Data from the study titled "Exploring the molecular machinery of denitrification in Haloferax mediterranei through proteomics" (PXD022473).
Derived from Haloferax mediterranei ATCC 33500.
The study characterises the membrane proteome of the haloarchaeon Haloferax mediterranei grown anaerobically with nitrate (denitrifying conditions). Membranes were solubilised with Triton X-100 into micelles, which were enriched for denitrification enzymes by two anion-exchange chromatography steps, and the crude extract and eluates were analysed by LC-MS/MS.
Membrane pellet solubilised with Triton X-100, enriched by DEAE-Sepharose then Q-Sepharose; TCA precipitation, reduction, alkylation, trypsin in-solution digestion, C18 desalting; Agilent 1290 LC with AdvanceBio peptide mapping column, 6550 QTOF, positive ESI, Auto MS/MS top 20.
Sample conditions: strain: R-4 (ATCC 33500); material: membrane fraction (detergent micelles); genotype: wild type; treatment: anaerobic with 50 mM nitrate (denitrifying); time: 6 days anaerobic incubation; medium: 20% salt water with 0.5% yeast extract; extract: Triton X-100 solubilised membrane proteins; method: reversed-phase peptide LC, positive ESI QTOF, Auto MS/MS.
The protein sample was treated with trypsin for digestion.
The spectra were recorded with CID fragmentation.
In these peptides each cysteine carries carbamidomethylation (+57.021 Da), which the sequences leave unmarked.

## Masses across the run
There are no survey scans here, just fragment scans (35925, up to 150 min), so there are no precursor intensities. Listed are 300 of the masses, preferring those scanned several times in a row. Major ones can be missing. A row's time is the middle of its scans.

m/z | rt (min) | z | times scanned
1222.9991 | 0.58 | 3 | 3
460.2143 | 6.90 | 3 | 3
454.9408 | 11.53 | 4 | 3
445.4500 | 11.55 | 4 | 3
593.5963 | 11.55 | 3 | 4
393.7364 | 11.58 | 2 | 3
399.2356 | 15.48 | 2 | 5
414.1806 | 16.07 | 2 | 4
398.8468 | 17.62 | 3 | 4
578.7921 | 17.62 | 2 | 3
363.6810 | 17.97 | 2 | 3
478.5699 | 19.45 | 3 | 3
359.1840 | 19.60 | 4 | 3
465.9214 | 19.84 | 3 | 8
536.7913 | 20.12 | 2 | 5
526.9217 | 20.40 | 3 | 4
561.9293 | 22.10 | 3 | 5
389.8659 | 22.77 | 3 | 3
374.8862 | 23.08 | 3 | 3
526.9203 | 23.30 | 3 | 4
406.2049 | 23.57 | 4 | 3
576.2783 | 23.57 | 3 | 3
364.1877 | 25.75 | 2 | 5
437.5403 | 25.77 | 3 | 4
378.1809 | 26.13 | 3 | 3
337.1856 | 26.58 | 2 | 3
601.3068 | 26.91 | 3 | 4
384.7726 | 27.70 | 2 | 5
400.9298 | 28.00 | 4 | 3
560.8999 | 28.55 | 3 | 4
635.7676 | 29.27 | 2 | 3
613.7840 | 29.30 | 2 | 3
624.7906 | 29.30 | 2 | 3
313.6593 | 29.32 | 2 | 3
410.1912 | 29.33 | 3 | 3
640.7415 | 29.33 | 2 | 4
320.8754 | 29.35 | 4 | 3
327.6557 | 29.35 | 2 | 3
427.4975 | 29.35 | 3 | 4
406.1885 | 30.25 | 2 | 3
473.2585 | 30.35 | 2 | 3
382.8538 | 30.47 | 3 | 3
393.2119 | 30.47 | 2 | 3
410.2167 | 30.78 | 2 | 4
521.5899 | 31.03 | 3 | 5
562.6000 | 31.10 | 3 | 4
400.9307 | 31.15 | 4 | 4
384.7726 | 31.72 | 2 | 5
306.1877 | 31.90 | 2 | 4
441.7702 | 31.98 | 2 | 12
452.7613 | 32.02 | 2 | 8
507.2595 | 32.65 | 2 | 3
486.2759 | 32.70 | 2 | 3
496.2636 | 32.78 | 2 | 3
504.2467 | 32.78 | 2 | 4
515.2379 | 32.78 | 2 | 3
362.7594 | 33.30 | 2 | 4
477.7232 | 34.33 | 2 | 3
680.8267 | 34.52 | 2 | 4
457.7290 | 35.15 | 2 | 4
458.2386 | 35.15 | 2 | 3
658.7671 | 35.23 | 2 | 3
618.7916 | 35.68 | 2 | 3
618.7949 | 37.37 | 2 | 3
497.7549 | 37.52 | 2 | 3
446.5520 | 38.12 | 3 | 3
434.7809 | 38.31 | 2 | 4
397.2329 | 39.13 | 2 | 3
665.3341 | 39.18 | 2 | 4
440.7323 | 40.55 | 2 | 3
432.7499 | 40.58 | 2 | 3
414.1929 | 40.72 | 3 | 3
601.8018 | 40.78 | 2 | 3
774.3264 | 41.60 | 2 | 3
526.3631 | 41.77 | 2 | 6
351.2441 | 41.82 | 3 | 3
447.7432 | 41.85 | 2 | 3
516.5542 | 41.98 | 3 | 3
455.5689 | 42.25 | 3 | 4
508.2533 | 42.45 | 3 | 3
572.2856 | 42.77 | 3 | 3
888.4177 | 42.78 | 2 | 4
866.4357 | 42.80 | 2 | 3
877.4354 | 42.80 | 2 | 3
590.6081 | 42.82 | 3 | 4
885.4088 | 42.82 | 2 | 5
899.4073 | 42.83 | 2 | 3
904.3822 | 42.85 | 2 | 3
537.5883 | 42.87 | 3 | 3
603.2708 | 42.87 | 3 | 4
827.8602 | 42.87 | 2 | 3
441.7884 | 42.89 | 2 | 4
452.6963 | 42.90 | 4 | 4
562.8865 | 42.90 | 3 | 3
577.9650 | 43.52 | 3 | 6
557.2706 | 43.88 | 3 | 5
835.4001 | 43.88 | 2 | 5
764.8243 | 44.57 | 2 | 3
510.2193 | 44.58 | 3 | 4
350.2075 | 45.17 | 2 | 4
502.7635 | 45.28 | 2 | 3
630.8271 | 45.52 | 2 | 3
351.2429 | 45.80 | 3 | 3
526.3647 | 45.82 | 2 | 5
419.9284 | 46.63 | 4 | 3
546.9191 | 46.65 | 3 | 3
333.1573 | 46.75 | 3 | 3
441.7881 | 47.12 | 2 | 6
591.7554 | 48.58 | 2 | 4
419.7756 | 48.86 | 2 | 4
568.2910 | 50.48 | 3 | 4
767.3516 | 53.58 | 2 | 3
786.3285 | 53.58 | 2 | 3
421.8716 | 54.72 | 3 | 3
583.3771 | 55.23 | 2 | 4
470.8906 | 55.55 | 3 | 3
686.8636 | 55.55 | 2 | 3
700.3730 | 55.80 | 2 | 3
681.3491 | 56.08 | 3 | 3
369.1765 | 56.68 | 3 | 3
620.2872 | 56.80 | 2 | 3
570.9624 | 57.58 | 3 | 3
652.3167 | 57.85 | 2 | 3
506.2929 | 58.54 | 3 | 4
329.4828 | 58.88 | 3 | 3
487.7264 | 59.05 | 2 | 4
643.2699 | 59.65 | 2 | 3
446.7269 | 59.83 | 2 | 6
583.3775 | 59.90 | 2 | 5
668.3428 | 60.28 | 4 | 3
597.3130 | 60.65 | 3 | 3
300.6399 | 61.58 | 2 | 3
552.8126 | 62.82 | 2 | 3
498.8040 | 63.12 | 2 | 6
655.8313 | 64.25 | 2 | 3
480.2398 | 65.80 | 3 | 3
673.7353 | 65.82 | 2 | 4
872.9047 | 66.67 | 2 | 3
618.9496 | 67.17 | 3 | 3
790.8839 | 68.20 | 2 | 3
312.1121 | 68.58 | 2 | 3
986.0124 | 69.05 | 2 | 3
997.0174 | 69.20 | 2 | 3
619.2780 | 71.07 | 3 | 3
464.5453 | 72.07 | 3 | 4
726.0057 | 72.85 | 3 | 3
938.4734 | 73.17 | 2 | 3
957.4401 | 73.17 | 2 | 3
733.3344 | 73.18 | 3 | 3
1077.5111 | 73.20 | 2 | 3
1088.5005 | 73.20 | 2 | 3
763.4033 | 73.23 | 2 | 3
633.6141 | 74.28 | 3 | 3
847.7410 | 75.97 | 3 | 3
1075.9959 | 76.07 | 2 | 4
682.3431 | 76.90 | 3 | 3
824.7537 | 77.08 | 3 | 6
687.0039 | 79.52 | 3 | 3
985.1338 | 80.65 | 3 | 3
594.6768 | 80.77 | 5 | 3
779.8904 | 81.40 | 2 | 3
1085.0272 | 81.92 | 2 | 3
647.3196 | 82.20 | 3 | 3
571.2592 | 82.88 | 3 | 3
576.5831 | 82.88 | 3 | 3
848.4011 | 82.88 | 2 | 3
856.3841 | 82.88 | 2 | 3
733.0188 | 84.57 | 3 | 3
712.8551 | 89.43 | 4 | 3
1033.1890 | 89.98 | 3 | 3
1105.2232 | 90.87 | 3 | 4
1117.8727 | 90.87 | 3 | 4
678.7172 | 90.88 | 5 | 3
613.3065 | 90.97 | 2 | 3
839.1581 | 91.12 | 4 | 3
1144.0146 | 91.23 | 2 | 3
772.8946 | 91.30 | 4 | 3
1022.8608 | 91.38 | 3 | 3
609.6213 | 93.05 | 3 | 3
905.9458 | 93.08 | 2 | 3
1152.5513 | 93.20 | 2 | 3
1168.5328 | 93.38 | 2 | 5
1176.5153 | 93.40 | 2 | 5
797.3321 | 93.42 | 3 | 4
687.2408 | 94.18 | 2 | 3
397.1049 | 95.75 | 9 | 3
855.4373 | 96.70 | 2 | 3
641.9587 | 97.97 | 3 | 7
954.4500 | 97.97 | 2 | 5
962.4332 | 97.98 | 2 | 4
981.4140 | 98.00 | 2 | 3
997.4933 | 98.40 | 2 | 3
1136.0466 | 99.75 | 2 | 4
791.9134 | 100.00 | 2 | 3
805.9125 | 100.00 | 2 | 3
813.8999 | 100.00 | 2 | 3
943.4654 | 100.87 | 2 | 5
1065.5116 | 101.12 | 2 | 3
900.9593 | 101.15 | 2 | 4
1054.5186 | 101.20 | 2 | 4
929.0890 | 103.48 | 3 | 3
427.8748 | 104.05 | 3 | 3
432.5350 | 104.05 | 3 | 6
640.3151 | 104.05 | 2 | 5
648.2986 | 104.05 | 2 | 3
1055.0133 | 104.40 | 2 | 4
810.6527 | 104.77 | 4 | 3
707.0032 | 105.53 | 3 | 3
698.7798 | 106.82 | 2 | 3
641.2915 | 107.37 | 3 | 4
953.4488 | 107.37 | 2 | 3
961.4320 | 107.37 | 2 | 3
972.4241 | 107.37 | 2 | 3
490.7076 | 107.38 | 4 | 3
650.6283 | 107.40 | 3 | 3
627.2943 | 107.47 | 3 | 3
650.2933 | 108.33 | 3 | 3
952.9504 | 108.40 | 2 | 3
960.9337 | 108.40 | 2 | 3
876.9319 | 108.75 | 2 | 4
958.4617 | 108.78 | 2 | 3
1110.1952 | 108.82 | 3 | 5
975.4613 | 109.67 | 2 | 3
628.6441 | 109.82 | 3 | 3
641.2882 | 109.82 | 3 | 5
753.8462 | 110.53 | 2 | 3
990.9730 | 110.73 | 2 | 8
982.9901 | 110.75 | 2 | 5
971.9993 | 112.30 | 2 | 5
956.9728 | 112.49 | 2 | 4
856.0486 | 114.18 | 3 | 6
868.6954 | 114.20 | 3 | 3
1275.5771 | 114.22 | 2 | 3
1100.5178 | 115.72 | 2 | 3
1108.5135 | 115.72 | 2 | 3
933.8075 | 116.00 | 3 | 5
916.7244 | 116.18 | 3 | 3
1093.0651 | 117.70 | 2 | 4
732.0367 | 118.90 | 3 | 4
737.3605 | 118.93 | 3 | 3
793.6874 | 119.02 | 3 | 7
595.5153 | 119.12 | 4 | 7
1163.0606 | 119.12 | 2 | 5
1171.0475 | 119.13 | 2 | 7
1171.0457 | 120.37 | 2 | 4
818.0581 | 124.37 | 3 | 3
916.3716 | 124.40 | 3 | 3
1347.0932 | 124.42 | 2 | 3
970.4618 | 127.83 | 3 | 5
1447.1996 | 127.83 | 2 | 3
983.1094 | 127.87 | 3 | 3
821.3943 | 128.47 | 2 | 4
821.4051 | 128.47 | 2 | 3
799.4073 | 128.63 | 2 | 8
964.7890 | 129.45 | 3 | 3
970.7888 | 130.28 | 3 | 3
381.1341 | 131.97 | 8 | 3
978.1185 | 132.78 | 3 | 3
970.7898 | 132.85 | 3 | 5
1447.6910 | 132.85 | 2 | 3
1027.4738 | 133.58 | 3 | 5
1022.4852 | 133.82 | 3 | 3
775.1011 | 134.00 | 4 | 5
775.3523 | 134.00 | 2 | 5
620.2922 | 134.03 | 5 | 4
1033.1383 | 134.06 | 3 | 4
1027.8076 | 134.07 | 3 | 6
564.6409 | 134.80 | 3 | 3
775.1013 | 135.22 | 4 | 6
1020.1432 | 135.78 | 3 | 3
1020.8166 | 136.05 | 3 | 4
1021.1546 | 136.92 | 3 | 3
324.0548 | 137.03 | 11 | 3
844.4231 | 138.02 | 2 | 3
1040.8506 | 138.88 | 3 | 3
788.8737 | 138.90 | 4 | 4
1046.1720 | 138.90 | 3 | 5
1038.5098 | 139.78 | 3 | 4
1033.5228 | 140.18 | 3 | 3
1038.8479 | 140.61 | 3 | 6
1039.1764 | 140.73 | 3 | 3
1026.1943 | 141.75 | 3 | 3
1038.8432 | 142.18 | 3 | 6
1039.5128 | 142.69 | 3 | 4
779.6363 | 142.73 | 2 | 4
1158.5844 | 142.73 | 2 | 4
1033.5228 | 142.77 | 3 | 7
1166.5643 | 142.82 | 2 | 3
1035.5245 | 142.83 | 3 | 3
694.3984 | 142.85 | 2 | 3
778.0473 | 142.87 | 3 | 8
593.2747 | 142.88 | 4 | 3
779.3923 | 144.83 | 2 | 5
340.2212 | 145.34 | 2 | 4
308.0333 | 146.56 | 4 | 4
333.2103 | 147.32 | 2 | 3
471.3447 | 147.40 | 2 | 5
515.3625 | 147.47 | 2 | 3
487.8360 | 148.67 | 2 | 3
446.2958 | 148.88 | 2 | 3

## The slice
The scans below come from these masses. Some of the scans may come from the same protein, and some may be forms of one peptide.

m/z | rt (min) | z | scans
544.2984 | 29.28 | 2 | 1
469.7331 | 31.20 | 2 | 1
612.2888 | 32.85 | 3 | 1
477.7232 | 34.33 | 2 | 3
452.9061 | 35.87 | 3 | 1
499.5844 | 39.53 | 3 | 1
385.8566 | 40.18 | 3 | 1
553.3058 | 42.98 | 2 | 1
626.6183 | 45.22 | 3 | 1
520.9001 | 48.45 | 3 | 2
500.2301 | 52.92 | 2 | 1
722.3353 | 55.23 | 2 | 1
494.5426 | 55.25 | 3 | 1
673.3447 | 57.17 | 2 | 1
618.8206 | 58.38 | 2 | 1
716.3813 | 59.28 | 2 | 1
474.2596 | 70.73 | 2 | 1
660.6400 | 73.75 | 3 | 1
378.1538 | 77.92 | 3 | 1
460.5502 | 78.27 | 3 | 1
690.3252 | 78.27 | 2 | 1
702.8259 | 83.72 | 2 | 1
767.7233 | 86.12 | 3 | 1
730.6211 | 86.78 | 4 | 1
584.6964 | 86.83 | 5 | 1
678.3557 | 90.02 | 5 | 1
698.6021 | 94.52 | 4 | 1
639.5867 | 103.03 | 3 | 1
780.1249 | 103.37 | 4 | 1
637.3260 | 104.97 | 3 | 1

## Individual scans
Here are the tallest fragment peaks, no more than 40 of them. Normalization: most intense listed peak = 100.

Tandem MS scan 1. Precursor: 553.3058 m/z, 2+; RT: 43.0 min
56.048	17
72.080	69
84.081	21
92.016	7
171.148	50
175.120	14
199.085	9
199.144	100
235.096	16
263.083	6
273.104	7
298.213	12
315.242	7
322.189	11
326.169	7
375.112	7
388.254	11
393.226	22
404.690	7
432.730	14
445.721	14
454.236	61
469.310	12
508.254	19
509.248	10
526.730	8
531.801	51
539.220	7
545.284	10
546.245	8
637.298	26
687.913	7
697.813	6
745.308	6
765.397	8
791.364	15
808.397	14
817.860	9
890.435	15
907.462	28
Likeliest peptide: VVVK[Carbamyl]EDAFR (fairly high)
Protein: Nucleotide pyrophosphatase (HFX_0702, I3R2G5)
Ion assignments:
Imm-V: 72.080
a2: 171.148
y1: 175.120
b2: 199.144
b3: 298.213
y2: 322.189
y3: 393.226
y7-NH3²⁺: 445.721
y7²⁺: 454.236
b4: 469.310
y4: 508.254
y5: 637.298
y6-NH3: 791.364
y6: 808.397
y7-NH3: 890.435
y7: 907.462

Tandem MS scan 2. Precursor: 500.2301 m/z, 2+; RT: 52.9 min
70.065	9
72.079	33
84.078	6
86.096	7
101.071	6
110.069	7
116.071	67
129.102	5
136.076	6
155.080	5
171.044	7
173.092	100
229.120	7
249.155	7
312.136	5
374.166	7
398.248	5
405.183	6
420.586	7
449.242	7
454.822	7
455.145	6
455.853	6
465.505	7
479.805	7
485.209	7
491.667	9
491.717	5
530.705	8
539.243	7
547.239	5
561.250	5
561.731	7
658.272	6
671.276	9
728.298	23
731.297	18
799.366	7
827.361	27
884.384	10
Likeliest peptide: GHDDVFGVGP (low)
Protein: Nucleotide pyrophosphatase (HFX_0702, I3R2G5), if the peptide is right
Ion assignments:
Imm-P: 70.065
Imm-V: 72.079
Imm-H: 110.069
y1: 116.071
y2-H2O: 155.080
y2: 173.092
b8-H2O²⁺: 405.183
precursor-NH3²⁺: 491.717
b6: 671.276
b7: 728.298
a8: 799.366
b8: 827.361
b9: 884.384

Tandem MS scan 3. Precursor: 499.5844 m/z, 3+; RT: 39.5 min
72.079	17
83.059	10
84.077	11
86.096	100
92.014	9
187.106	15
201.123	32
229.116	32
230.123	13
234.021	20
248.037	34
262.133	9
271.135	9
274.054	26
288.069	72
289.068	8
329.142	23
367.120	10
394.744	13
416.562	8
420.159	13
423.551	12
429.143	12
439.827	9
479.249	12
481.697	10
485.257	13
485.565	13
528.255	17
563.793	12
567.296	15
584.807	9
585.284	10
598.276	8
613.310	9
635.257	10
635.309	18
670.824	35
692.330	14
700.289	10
Likeliest peptide: IDVNAK[Carbamyl]LGHDEDK (very low) or IDVNAKLGHDEDK[Carbamyl] (very low)
The peaks do not settle the modification site.
Protein: Nucleotide pyrophosphatase (HFX_0702, I3R2G5), if the peptide is right
Ion assignments for the first candidate:
Imm-V: 72.079
Imm-L/I: 86.096
a2: 201.123
b2: 229.116
internal DVN: 329.142
y9²⁺: 528.255
y10²⁺: 585.284
y12²⁺: 692.330
y6: 700.289

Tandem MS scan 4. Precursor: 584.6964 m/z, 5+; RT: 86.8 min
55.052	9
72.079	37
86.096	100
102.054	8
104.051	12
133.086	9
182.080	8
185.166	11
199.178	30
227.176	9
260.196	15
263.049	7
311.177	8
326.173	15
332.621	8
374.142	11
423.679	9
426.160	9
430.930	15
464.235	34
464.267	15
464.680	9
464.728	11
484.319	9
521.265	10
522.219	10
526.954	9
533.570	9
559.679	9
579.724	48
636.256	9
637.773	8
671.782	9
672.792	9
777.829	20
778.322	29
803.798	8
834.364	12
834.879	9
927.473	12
Likeliest peptide: EDAFRGDHDDIAPDLVIIPNHGFDLK (fairly high)
Protein: Nucleotide pyrophosphatase (HFX_0702, I3R2G5)
Ion assignments:
Imm-V: 72.079
Imm-L/I: 86.096
a1: 102.054
internal II-CO: 199.178
internal II: 227.176
y2: 260.196
y8²⁺: 464.235
b9²⁺: 522.219
b10²⁺: 579.724
b11²⁺: 636.256
b12²⁺: 671.782
b14²⁺: 777.829
b15²⁺: 834.364
y8: 927.473

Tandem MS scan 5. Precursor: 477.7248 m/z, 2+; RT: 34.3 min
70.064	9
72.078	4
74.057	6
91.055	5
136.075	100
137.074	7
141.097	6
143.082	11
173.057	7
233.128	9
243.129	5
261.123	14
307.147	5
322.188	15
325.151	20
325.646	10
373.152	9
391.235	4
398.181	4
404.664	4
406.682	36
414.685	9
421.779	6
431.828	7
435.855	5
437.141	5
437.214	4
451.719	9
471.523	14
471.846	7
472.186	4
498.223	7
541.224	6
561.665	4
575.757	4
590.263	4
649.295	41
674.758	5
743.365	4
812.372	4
Likeliest peptide: AAYPDDFR (fairly high)
Protein: Nucleotide pyrophosphatase (HFX_0702, I3R2G5)
Ion assignments:
Imm-P: 70.064
Imm-Y: 136.075
b2: 143.082
internal YP-CO: 233.128
internal YP: 261.123
y2: 322.188
y5²⁺: 325.151
y6²⁺: 406.682
y3: 437.214
y5: 649.295

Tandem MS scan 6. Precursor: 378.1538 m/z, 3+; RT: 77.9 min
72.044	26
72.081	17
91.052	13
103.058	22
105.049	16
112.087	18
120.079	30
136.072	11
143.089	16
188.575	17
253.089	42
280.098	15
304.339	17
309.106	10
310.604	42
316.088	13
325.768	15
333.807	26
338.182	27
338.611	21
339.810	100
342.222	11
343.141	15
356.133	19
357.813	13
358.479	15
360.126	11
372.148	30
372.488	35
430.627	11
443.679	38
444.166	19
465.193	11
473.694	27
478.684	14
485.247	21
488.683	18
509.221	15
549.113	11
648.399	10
Likeliest peptide: DAFFEFYR with a calcium ion in place of two protons (+37.947 Da); the site is not settled (very low)
Protein: Nucleotide pyrophosphatase (HFX_0702, I3R2G5), if the peptide is right
Ion assignments:
Imm-R-NH3: 112.087
Imm-F: 120.079
y2: 338.182
y7³⁺: 339.810
precursor-H2O³⁺: 372.148
y6²⁺: 473.694
y3: 485.247
y7²⁺: 509.221

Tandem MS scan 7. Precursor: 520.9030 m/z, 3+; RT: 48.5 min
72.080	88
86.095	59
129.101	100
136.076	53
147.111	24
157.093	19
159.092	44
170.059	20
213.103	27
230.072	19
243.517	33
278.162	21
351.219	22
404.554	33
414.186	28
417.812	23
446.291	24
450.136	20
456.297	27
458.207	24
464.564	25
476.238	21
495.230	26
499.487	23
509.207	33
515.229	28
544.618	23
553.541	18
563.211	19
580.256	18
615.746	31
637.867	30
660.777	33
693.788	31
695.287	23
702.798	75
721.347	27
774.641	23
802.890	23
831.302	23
Likeliest peptide: unidentified

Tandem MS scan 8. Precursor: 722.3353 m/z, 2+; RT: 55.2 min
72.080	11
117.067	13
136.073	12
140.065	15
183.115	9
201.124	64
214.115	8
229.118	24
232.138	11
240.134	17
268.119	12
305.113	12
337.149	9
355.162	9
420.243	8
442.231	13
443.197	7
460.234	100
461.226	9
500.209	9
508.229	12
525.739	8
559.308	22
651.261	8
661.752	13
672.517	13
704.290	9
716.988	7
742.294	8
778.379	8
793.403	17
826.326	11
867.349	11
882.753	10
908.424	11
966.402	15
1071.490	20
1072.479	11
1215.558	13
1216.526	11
Likeliest peptide: EVGSYDAYVPMGR (high)
Protein: Nucleotide pyrophosphatase (HFX_0702, I3R2G5)
Ion assignments:
Imm-V: 72.080
Imm-Y: 136.073
a2: 201.124
b2: 229.118
y2: 232.138
b4-H2O: 355.162
y4: 460.234
y5: 559.308
b6: 651.261
b7-H2O: 704.290
y7: 793.403
b8-H2O: 867.349
y8: 908.424
y9: 1071.490
y11: 1215.558

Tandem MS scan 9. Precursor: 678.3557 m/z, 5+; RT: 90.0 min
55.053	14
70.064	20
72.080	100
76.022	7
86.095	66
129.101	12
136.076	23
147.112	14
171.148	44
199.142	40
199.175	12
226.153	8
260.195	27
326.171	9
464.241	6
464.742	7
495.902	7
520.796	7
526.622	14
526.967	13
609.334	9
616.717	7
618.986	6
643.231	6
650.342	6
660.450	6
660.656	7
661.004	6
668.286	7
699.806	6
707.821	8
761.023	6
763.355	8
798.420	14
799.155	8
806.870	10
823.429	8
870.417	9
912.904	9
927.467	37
Likeliest peptide: VVVK[Carbamyl]EDAFRGDHDDIAPDLVIIPNHGFDLK (very low)
Protein: Nucleotide pyrophosphatase (HFX_0702, I3R2G5), if the peptide is right
Ion assignments:
Imm-P: 70.064
Imm-V: 72.080
Imm-L/I: 86.095
y1-H2O: 129.101
y1: 147.112
a2: 171.148
b2: 199.142
b4-H2O²⁺: 226.153
y2: 260.195
internal PDL: 326.171
y8²⁺: 464.241
y8²⁺ 13C: 464.742
y14³⁺: 526.622
b15²⁺: 870.417
y8: 927.467

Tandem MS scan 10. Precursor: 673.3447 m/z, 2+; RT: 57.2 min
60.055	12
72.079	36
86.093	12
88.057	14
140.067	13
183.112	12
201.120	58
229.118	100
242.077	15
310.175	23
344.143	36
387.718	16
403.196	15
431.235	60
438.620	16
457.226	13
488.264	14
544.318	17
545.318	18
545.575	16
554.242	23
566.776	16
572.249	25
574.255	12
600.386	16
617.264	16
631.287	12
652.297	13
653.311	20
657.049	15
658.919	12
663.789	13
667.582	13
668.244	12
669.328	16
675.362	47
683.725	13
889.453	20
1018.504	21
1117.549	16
Likeliest peptide: EVVEDVMLGQAR (high)
Protein: D-beta-hydroxybutyrate dehydrogenase (bdhA, I3RBG9)
Ion assignments:
Imm-V: 72.079
a2: 201.120
b2: 229.118
b3-H2O: 310.175
internal VED: 344.143
y7²⁺: 387.718
y4: 431.235
b4: 457.226
y5: 544.318
b5-H2O: 554.242
b5: 572.249
b6-H2O: 653.311
y6: 675.362
y8: 889.453
y9: 1018.504
y10: 1117.549

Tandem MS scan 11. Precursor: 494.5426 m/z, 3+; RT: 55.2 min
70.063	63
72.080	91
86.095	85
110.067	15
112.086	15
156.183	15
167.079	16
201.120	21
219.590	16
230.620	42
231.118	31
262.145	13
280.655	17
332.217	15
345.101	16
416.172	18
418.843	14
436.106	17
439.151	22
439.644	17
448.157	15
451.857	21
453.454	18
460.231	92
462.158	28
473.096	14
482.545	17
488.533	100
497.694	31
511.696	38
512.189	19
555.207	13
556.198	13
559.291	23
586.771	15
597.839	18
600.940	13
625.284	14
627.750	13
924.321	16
Likeliest peptide: no reliable match

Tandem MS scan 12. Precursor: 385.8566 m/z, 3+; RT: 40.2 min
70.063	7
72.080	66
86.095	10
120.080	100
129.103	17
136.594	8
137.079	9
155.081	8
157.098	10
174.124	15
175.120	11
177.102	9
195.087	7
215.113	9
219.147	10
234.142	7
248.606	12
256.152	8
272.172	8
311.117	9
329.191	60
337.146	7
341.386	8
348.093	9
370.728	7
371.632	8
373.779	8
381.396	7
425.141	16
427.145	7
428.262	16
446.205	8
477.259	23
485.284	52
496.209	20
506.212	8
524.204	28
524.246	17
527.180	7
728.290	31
Likeliest peptide: GHDDVFGVGPR (high)
Protein: Nucleotide pyrophosphatase (HFX_0702, I3R2G5)
Ion assignments:
Imm-P: 70.063
Imm-V: 72.080
Imm-F: 120.080
internal GV-CO: 129.103
internal GP: 155.081
internal GV: 157.098
y1: 175.120
b2: 195.087
y2: 272.172
y3: 329.191
b4: 425.141
y4: 428.262
y5: 485.284
b5: 524.204
b7: 728.290

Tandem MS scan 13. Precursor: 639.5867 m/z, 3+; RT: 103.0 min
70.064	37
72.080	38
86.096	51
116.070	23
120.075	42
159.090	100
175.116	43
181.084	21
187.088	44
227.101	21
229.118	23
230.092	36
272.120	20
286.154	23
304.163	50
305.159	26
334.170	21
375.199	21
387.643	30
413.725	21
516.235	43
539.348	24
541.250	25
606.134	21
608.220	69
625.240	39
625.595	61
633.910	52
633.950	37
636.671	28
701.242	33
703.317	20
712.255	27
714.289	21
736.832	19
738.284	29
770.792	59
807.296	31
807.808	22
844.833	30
Likeliest peptide: not identified

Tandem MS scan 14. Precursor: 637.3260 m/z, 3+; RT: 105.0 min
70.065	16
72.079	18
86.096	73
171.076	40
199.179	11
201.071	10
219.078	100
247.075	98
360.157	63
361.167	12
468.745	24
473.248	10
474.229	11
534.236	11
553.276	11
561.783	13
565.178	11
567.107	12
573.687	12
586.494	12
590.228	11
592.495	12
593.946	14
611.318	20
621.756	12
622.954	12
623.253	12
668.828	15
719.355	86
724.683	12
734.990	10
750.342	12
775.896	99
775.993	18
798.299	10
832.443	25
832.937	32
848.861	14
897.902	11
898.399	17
Likeliest peptide: DMLITDVADRLDEFTR (fairly high)
Protein: Aspartyl/glutamyl-tRNA(Asn/Gln) amidotransferase subunit B (gatB, I3R2B0)
Ion assignments:
Imm-V: 72.079
Imm-L/I: 86.096
a2: 219.078
b2: 247.075
b3: 360.157
y7²⁺: 468.745
b4: 473.248
y9-NH3²⁺: 553.276
y9²⁺: 561.783
y10²⁺: 611.318
y11²⁺: 668.828
y12²⁺: 719.355
y13²⁺: 775.896
y14²⁺: 832.443

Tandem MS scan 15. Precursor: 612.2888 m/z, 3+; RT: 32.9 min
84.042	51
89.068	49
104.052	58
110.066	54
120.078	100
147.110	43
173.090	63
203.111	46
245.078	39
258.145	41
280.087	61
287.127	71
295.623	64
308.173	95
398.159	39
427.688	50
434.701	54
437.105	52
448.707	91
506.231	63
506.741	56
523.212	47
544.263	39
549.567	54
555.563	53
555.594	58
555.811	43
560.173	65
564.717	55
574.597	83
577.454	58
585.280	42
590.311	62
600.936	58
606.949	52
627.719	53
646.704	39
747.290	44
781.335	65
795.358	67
Likeliest peptide: LGHDEDKTAFMEDAQK (fairly high)
Protein: Nucleotide pyrophosphatase (HFX_0702, I3R2G5)
Ion assignments:
Imm-M: 104.052
Imm-F: 120.078
y1: 147.110
y2-NH3: 258.145
y5-NH3²⁺: 287.127
b3: 308.173
y7²⁺: 434.701
b8²⁺: 448.707
b7: 795.358

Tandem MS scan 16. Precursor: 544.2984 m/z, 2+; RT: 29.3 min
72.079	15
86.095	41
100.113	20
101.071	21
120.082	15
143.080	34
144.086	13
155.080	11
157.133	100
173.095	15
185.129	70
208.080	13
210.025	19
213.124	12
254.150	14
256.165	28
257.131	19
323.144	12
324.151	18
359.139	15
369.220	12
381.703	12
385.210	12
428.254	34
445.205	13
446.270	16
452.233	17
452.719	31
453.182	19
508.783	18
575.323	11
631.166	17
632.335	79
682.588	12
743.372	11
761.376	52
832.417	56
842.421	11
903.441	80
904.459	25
Likeliest peptide: AIAAEGEGTLR (fairly high)
Protein: D-beta-hydroxybutyrate dehydrogenase (bdhA, I3RBG9)
Ion assignments:
Imm-L/I: 86.095
internal AA: 143.080
a2: 157.133
b2: 185.129
b3: 256.165
internal IAAE: 385.210
y4-H2O: 428.254
y4: 446.270
y9²⁺: 452.233
y5: 575.323
y6: 632.335
y7-H2O: 743.372
y7: 761.376
y8: 832.417
y9: 903.441

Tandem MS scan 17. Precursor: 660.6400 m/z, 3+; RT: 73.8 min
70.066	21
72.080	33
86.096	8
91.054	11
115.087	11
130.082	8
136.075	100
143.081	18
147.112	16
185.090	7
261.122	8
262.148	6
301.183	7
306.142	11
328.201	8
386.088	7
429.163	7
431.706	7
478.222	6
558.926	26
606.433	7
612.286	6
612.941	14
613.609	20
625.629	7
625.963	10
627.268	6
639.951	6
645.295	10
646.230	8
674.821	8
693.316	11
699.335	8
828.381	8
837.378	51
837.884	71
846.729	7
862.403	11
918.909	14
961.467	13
Likeliest peptide: AAYPDDFRDTLSEMGYK with an M+1 precursor (low)
Protein: Nucleotide pyrophosphatase (HFX_0702, I3R2G5), if the peptide is right
Ion assignments:
Imm-P: 70.066
Imm-L/I: 86.096
a2: 115.087
Imm-Y: 136.075
b2: 143.081
y1: 147.112
internal YP: 261.122
b3: 306.142
y15³⁺: 612.941
y5: 627.268
y14-H2O²⁺: 828.381
y14²⁺: 837.378
y14²⁺ 13C: 837.884
y15²⁺: 918.909

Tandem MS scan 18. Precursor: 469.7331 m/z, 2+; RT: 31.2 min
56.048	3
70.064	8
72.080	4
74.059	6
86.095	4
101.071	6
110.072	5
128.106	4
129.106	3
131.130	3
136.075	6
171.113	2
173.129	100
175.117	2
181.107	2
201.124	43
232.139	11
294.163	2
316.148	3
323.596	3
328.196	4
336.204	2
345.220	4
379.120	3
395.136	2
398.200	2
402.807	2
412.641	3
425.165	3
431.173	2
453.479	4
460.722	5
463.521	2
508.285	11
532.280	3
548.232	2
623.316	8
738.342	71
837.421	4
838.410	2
Likeliest peptide: TVDDYIGR (high)
Protein: Nucleotide pyrophosphatase (HFX_0702, I3R2G5)
Ion assignments:
Imm-V: 72.080
a1: 74.059
Imm-L/I: 86.095
Imm-Y: 136.075
internal IG: 171.113
a2: 173.129
y1: 175.117
b2: 201.124
y2: 232.139
b3: 316.148
y3-NH3: 328.196
y3: 345.220
b4: 431.173
precursor-H2O²⁺: 460.722
y4: 508.285
y5: 623.316
y6: 738.342
y7: 837.421

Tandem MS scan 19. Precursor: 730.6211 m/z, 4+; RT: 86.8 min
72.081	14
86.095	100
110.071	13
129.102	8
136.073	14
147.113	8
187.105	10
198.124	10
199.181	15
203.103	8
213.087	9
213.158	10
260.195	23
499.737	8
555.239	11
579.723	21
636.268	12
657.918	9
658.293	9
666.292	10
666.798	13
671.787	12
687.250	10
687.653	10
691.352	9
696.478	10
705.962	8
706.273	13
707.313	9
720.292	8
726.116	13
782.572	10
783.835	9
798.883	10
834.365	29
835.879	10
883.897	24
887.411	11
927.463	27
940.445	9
Same neutral mass as scan 4, at another charge and at about the same time. The peaks in common include scan 4's b10²⁺, b11²⁺, b12²⁺, b15²⁺, y2 and y8.
Likeliest peptide: EDAFRGDHDDIAPDLVIIPNHGFDLK (fairly high)
Protein: Nucleotide pyrophosphatase (HFX_0702, I3R2G5)
Ion assignments:
Imm-V: 72.081
Imm-L/I: 86.095
Imm-H: 110.071
y1-H2O: 129.102
y1: 147.113
internal PD: 213.087
internal LV: 213.158
y2: 260.195
b10²⁺: 579.723
b11²⁺: 636.268
b6-H2O: 658.293
b12²⁺: 671.787
precursor-H2O⁴⁺: 726.116
b15²⁺: 834.365
b16²⁺: 883.897
b24³⁺: 887.411
y8: 927.463
b17²⁺: 940.445

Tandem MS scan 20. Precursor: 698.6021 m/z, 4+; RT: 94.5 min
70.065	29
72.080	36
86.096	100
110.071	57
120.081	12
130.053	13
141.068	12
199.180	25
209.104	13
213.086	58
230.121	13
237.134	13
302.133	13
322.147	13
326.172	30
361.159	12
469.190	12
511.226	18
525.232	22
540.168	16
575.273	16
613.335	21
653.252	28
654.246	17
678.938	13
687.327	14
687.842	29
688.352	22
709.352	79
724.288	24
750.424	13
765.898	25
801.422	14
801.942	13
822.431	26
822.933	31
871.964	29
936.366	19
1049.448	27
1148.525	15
Likeliest peptide: GDHDDIAPDLVIIPNHGFDLK[Carbamyl]SGFR (very low)
Protein: Nucleotide pyrophosphatase (HFX_0702, I3R2G5), if the peptide is right
Ion assignments:
Imm-P: 70.065
Imm-V: 72.080
Imm-L/I: 86.096
Imm-H: 110.071
Imm-F: 120.081
internal PD: 213.086
internal PDL: 326.172
b10²⁺: 525.232
b5: 540.168
b6: 653.252
b13²⁺: 687.842
y12²⁺: 709.352
b7: 724.288
y6: 750.424
y13²⁺: 765.898
y14²⁺: 822.431
y14²⁺ 13C: 822.933
y15²⁺: 871.964
b9: 936.366
b10: 1049.448
b11: 1148.525

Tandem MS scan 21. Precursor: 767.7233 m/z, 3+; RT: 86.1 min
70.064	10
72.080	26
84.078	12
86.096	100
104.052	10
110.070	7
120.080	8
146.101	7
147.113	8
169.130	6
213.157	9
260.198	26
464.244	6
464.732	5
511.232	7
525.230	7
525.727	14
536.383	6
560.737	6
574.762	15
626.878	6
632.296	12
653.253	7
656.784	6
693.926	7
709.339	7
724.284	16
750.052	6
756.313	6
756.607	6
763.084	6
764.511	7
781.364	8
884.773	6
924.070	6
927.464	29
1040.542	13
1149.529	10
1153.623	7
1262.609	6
Relative to scan 4, this peptide measures about 618.30 Da lighter. The peaks in common include that scan's y2, y8 and y8²⁺.
Likeliest peptide: GDHDDIAPDLVIIPNHGFDLK (fairly high)
Protein: Nucleotide pyrophosphatase (HFX_0702, I3R2G5)
Ion assignments:
Imm-P: 70.064
Imm-V: 72.080
Imm-L/I: 86.096
Imm-H: 110.070
Imm-F: 120.080
y1: 147.113
y2: 260.198
y8²⁺: 464.244
b10²⁺: 525.230
b11²⁺: 574.762
b6: 653.253
b7: 724.284
y8: 927.464
y9: 1040.542
y10: 1153.623

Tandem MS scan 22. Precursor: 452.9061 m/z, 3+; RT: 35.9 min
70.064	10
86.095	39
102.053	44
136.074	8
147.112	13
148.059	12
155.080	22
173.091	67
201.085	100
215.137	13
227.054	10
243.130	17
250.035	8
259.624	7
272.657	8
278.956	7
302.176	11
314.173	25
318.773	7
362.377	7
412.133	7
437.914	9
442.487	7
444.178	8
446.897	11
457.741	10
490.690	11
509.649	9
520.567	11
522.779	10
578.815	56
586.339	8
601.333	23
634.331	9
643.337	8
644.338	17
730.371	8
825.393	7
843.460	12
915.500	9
Likeliest peptide: AELEALEGPDGKK (high)
Protein: Nucleotide pyrophosphatase (HFX_0702, I3R2G5)
Ion assignments:
Imm-P: 70.064
Imm-L/I: 86.095
y1: 147.112
a2: 173.091
b2: 201.085
y5²⁺: 272.657
b3: 314.173
precursor-H2O³⁺: 446.897
y11²⁺: 578.815
y6: 601.333
y12-H2O²⁺: 634.331
y12²⁺: 643.337
y7: 730.371
y8: 843.460

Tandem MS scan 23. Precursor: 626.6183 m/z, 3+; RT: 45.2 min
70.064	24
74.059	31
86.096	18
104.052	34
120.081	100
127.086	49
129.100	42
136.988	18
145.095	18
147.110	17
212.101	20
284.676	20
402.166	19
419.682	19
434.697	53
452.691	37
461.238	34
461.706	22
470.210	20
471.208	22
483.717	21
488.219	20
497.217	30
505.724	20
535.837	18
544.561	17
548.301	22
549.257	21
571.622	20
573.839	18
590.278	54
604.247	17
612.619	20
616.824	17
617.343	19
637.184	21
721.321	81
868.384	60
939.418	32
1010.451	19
Against scan 15, this peptide measures about 42.99 Da heavier. Recurring here: that scan's y1 and y7²⁺. Shifted by that mass, divided by the ion's charge: scan 15's b8²⁺ to 470.210.
Likeliest peptide: LGHDEDK[Carbamyl]TAFMEDAQK (fairly high)
Protein: Nucleotide pyrophosphatase (HFX_0702, I3R2G5)
Ion assignments:
y1²⁺: 74.059
Imm-L/I: 86.096
Imm-M: 104.052
Imm-F: 120.081
y1: 147.110
b4²⁺: 212.101
b7²⁺: 419.682
y7²⁺: 434.697
y4: 461.238
b8-NH3²⁺: 461.706
b8²⁺: 470.210
b9-NH3²⁺: 497.217
b9²⁺: 505.724
y5: 590.278
y6: 721.321
y7: 868.384
b8: 939.418
b9: 1010.451

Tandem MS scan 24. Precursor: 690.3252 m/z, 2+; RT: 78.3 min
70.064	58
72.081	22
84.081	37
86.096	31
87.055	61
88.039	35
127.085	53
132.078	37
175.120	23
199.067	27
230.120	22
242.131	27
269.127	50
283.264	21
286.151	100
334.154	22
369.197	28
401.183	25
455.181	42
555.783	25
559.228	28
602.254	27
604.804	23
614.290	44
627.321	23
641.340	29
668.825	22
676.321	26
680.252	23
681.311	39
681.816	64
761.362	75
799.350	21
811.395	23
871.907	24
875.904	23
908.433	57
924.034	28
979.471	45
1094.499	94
Likeliest peptide: NK[Carbamyl]DAFFEFYR (fairly high)
Protein: Nucleotide pyrophosphatase (HFX_0702, I3R2G5)
Ion assignments:
a1: 87.055
Imm-D: 88.039
y1: 175.120
b2-NH3: 269.127
b2: 286.151
b3: 401.183
b4-NH3: 455.181
b5-NH3: 602.254
y4: 614.290
precursor-H2O²⁺: 681.311
precursor-NH3²⁺: 681.816
y5: 761.362
y6: 908.433
y7: 979.471
y8: 1094.499

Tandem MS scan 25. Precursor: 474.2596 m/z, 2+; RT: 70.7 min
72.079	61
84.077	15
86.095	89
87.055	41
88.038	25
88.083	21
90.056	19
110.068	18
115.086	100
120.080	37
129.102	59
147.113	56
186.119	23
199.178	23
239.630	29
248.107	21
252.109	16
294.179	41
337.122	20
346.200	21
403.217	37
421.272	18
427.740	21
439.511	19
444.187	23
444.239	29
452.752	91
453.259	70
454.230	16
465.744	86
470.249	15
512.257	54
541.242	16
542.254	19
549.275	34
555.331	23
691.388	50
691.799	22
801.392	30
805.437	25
Likeliest peptide: [Carbamyl]-VNHFLFK (medium)
Protein: Nucleotide pyrophosphatase (HFX_0702, I3R2G5), if the peptide is right
Ion assignments:
Imm-V: 72.079
Imm-L/I: 86.095
Imm-N: 87.055
Imm-H: 110.068
a1: 115.086
Imm-F: 120.080
y1-H2O: 129.102
y1: 147.113
internal NH: 252.109
y2: 294.179
y5²⁺: 346.200
y6²⁺: 403.217
precursor-NH3²⁺: 465.744
internal NHFL: 512.257
b4: 541.242
y5: 691.388
b6: 801.392
y6: 805.437

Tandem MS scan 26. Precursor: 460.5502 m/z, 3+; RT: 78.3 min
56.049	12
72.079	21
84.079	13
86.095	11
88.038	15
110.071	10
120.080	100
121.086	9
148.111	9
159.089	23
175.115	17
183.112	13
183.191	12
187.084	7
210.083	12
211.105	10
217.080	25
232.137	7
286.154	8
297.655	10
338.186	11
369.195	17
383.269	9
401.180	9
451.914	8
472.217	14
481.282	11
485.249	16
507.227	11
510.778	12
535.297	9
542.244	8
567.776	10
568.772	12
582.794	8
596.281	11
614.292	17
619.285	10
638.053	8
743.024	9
Same neutral mass as scan 24, in a different charge state and at about the same time. A modification may sit on another residue here, which would move the fragments between the two sites. Shared peaks include that scan's b2, b3 and y4.
Likeliest peptide: [Carbamyl]-NKDAFFEFYR (low) or NK[Carbamyl]DAFFEFYR (very low)
The peaks do not settle the modification site.
Protein: Nucleotide pyrophosphatase (HFX_0702, I3R2G5)
Ion assignments for the first candidate:
Imm-D: 88.038
Imm-F: 120.080
b2: 286.154
y2: 338.186
b3: 401.180
b4: 472.217
y3: 485.249
y4-H2O: 596.281
y4: 614.292
b5: 619.285

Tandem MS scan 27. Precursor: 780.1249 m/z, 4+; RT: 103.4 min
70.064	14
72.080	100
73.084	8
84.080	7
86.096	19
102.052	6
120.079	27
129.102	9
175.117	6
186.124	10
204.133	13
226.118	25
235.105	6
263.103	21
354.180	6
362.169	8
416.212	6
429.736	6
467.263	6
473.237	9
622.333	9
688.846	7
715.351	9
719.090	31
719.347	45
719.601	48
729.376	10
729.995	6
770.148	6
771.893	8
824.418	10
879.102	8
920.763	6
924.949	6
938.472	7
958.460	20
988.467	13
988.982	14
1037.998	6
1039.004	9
Likeliest peptide: GSVPQ[Deamidated]EEYEEVRDELKAELEALEGPDGK (low) or GSVPQEEYEEVRDELKAELEALEGPDGK with an M+1 precursor (very low)
A deamidated peptide is hard to tell from a heavier isotope of the unmodified one.
Protein: Nucleotide pyrophosphatase (HFX_0702, I3R2G5), if the peptide is right
Ion assignments for the first candidate:
Imm-P: 70.064
Imm-V: 72.080
Imm-V 13C: 73.084
Imm-K-NH3: 84.080
Imm-L/I: 86.096
y1-H2O: 129.102
y2-H2O: 186.124
y2: 204.133
b3-H2O: 226.118
y4: 416.212
y5: 473.237
y7: 715.351
y25⁴⁺: 719.347
y25⁴⁺ 13C: 719.601

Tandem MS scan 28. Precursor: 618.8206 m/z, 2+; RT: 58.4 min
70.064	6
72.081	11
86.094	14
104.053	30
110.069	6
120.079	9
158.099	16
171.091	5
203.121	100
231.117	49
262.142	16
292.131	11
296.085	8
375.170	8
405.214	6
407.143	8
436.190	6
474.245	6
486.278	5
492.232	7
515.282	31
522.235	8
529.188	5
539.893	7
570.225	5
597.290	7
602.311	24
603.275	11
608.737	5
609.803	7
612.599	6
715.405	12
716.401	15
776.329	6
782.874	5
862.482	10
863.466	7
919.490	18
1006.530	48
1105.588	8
Likeliest peptide: MVSGFLSPGVDK (high)
Protein: Nucleotide pyrophosphatase (HFX_0702, I3R2G5)
Ion assignments:
Imm-P: 70.064
Imm-V: 72.081
Imm-L/I: 86.094
Imm-M: 104.053
Imm-F: 120.079
a2: 203.121
b2: 231.117
y2: 262.142
internal SGF: 292.131
b4: 375.170
internal SGFL: 405.214
y5: 515.282
b5: 522.235
y6: 602.311
precursor-H2O²⁺: 609.803
y7: 715.405
y8: 862.482
y9: 919.490
y10: 1006.530
y11: 1105.588

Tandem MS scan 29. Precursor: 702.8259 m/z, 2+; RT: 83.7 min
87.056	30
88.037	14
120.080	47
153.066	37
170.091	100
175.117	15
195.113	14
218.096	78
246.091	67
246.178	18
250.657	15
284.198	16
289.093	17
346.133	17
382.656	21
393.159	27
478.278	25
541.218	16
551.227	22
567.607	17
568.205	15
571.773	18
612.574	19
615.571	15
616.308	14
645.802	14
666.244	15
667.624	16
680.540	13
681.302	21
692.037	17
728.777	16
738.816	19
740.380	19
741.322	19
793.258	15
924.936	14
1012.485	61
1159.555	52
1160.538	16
Likeliest peptide: NMFGNTFDGVFR (high)
Protein: thioredoxin-dependent peroxiredoxin (bcp, I3R830)
Ion assignments:
a1: 87.056
Imm-F: 120.080
y1: 175.117
a2: 218.096
b2: 246.091
b3: 393.159
y4: 478.278
y10-NH3²⁺: 571.773
y11²⁺: 645.802
y6: 740.380
y9: 1012.485
y10: 1159.555

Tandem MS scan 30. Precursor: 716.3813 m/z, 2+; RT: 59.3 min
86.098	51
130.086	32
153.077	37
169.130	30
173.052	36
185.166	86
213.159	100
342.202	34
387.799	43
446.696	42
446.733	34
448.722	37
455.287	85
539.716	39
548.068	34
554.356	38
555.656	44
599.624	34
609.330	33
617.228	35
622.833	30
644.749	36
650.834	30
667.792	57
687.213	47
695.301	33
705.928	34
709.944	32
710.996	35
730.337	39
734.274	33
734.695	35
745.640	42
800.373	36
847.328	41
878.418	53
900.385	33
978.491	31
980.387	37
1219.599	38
Likeliest peptide: LVELVDADEVTTK (fairly high)
Protein: Aspartyl/glutamyl-tRNA(Asn/Gln) amidotransferase subunit B (gatB, I3R2B0)
Ion assignments:
Imm-L/I: 86.098
y1-NH3: 130.086
a2: 185.166
b2: 213.159
b3: 342.202
b4: 455.287
b5: 554.356
y12-H2O²⁺: 650.834
y8: 878.418
y11: 1219.599

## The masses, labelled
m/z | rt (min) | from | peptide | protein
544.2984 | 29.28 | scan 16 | AIAAEGEGTLR | bdhA
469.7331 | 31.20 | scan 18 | TVDDYIGR | Nucleotide pyrophosphatase (I3R2G5)
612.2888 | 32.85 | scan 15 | LGHDEDKTAFMEDAQK | Nucleotide pyrophosphatase (I3R2G5)
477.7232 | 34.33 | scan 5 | AAYPDDFR | Nucleotide pyrophosphatase (I3R2G5)
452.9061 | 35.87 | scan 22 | AELEALEGPDGKK | Nucleotide pyrophosphatase (I3R2G5)
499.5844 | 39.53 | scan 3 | IDVNAK[Carbamyl]LGHDEDK (only a guess) | Nucleotide pyrophosphatase (I3R2G5), if the peptide is right
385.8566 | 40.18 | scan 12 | GHDDVFGVGPR | Nucleotide pyrophosphatase (I3R2G5)
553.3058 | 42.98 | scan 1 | VVVK[Carbamyl]EDAFR | Nucleotide pyrophosphatase (I3R2G5)
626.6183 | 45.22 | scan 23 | LGHDEDK[Carbamyl]TAFMEDAQK | Nucleotide pyrophosphatase (I3R2G5)
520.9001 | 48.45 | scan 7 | unknown | -
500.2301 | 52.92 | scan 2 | GHDDVFGVGP (uncertain) | Nucleotide pyrophosphatase (I3R2G5), if the peptide is right
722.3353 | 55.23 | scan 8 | EVGSYDAYVPMGR | Nucleotide pyrophosphatase (I3R2G5)
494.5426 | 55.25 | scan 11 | unknown | -
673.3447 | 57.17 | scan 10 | EVVEDVMLGQAR | bdhA
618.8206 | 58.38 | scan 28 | MVSGFLSPGVDK | Nucleotide pyrophosphatase (I3R2G5)
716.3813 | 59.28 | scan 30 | LVELVDADEVTTK | gatB
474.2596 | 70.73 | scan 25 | [Carbamyl]-VNHFLFK (uncertain) | Nucleotide pyrophosphatase (I3R2G5), if the peptide is right
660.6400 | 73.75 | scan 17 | AAYPDDFRDTLSEMGYK with an M+1 precursor (only a guess) | Nucleotide pyrophosphatase (I3R2G5), if the peptide is right
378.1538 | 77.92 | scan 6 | DAFFEFYR + a calcium ion in place of two protons (+37.947 Da) (site open) (only a guess) | Nucleotide pyrophosphatase (I3R2G5), if the peptide is right
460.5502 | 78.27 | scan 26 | [Carbamyl]-NKDAFFEFYR (site uncertain) | Nucleotide pyrophosphatase (I3R2G5)
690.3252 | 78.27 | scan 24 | NK[Carbamyl]DAFFEFYR | Nucleotide pyrophosphatase (I3R2G5)
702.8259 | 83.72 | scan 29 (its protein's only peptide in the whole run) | NMFGNTFDGVFR | bcp (rests on one peptide)
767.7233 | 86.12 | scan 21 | GDHDDIAPDLVIIPNHGFDLK | Nucleotide pyrophosphatase (I3R2G5)
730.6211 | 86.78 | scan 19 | EDAFRGDHDDIAPDLVIIPNHGFDLK | Nucleotide pyrophosphatase (I3R2G5)
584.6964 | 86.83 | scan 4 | EDAFRGDHDDIAPDLVIIPNHGFDLK | Nucleotide pyrophosphatase (I3R2G5)
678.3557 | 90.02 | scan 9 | VVVK[Carbamyl]EDAFRGDHDDIAPDLVIIPNHGFDLK (only a guess) | Nucleotide pyrophosphatase (I3R2G5), if the peptide is right
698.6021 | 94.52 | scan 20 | GDHDDIAPDLVIIPNHGFDLK[Carbamyl]SGFR (only a guess) | Nucleotide pyrophosphatase (I3R2G5), if the peptide is right
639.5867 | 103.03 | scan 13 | unknown | -
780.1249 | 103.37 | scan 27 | GSVPQ[Deamidated]EEYEEVRDELKAELEALEGPDGK (only a guess) | Nucleotide pyrophosphatase (I3R2G5), if the peptide is right
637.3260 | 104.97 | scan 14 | DMLITDVADRLDEFTR | gatB

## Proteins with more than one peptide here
- Scans 1, 4, 5, 8, 12, 15, 18, 19, 21, 22, 23, 24, 26 and 28: 11 peptides of Nucleotide pyrophosphatase (HFX_0702, I3R2G5). These scans cover residues 83-95, 131-150, 166-181, 226-243, 335-347, 352-381 and 386-396 of its 449 residues. Scans 2, 3, 6, 9, 17, 20, 25 and 27 may belong here too.
- Scans 10 and 16: 2 peptides of D-beta-hydroxybutyrate dehydrogenase (bdhA, I3RBG9). These scans cover residues 194-204 and 235-246 of its 287 residues.
- Scans 14 and 30: 2 peptides of Aspartyl/glutamyl-tRNA(Asn/Gln) amidotransferase subunit B (gatB, I3R2B0). These scans cover residues 378-406 of its 496 residues.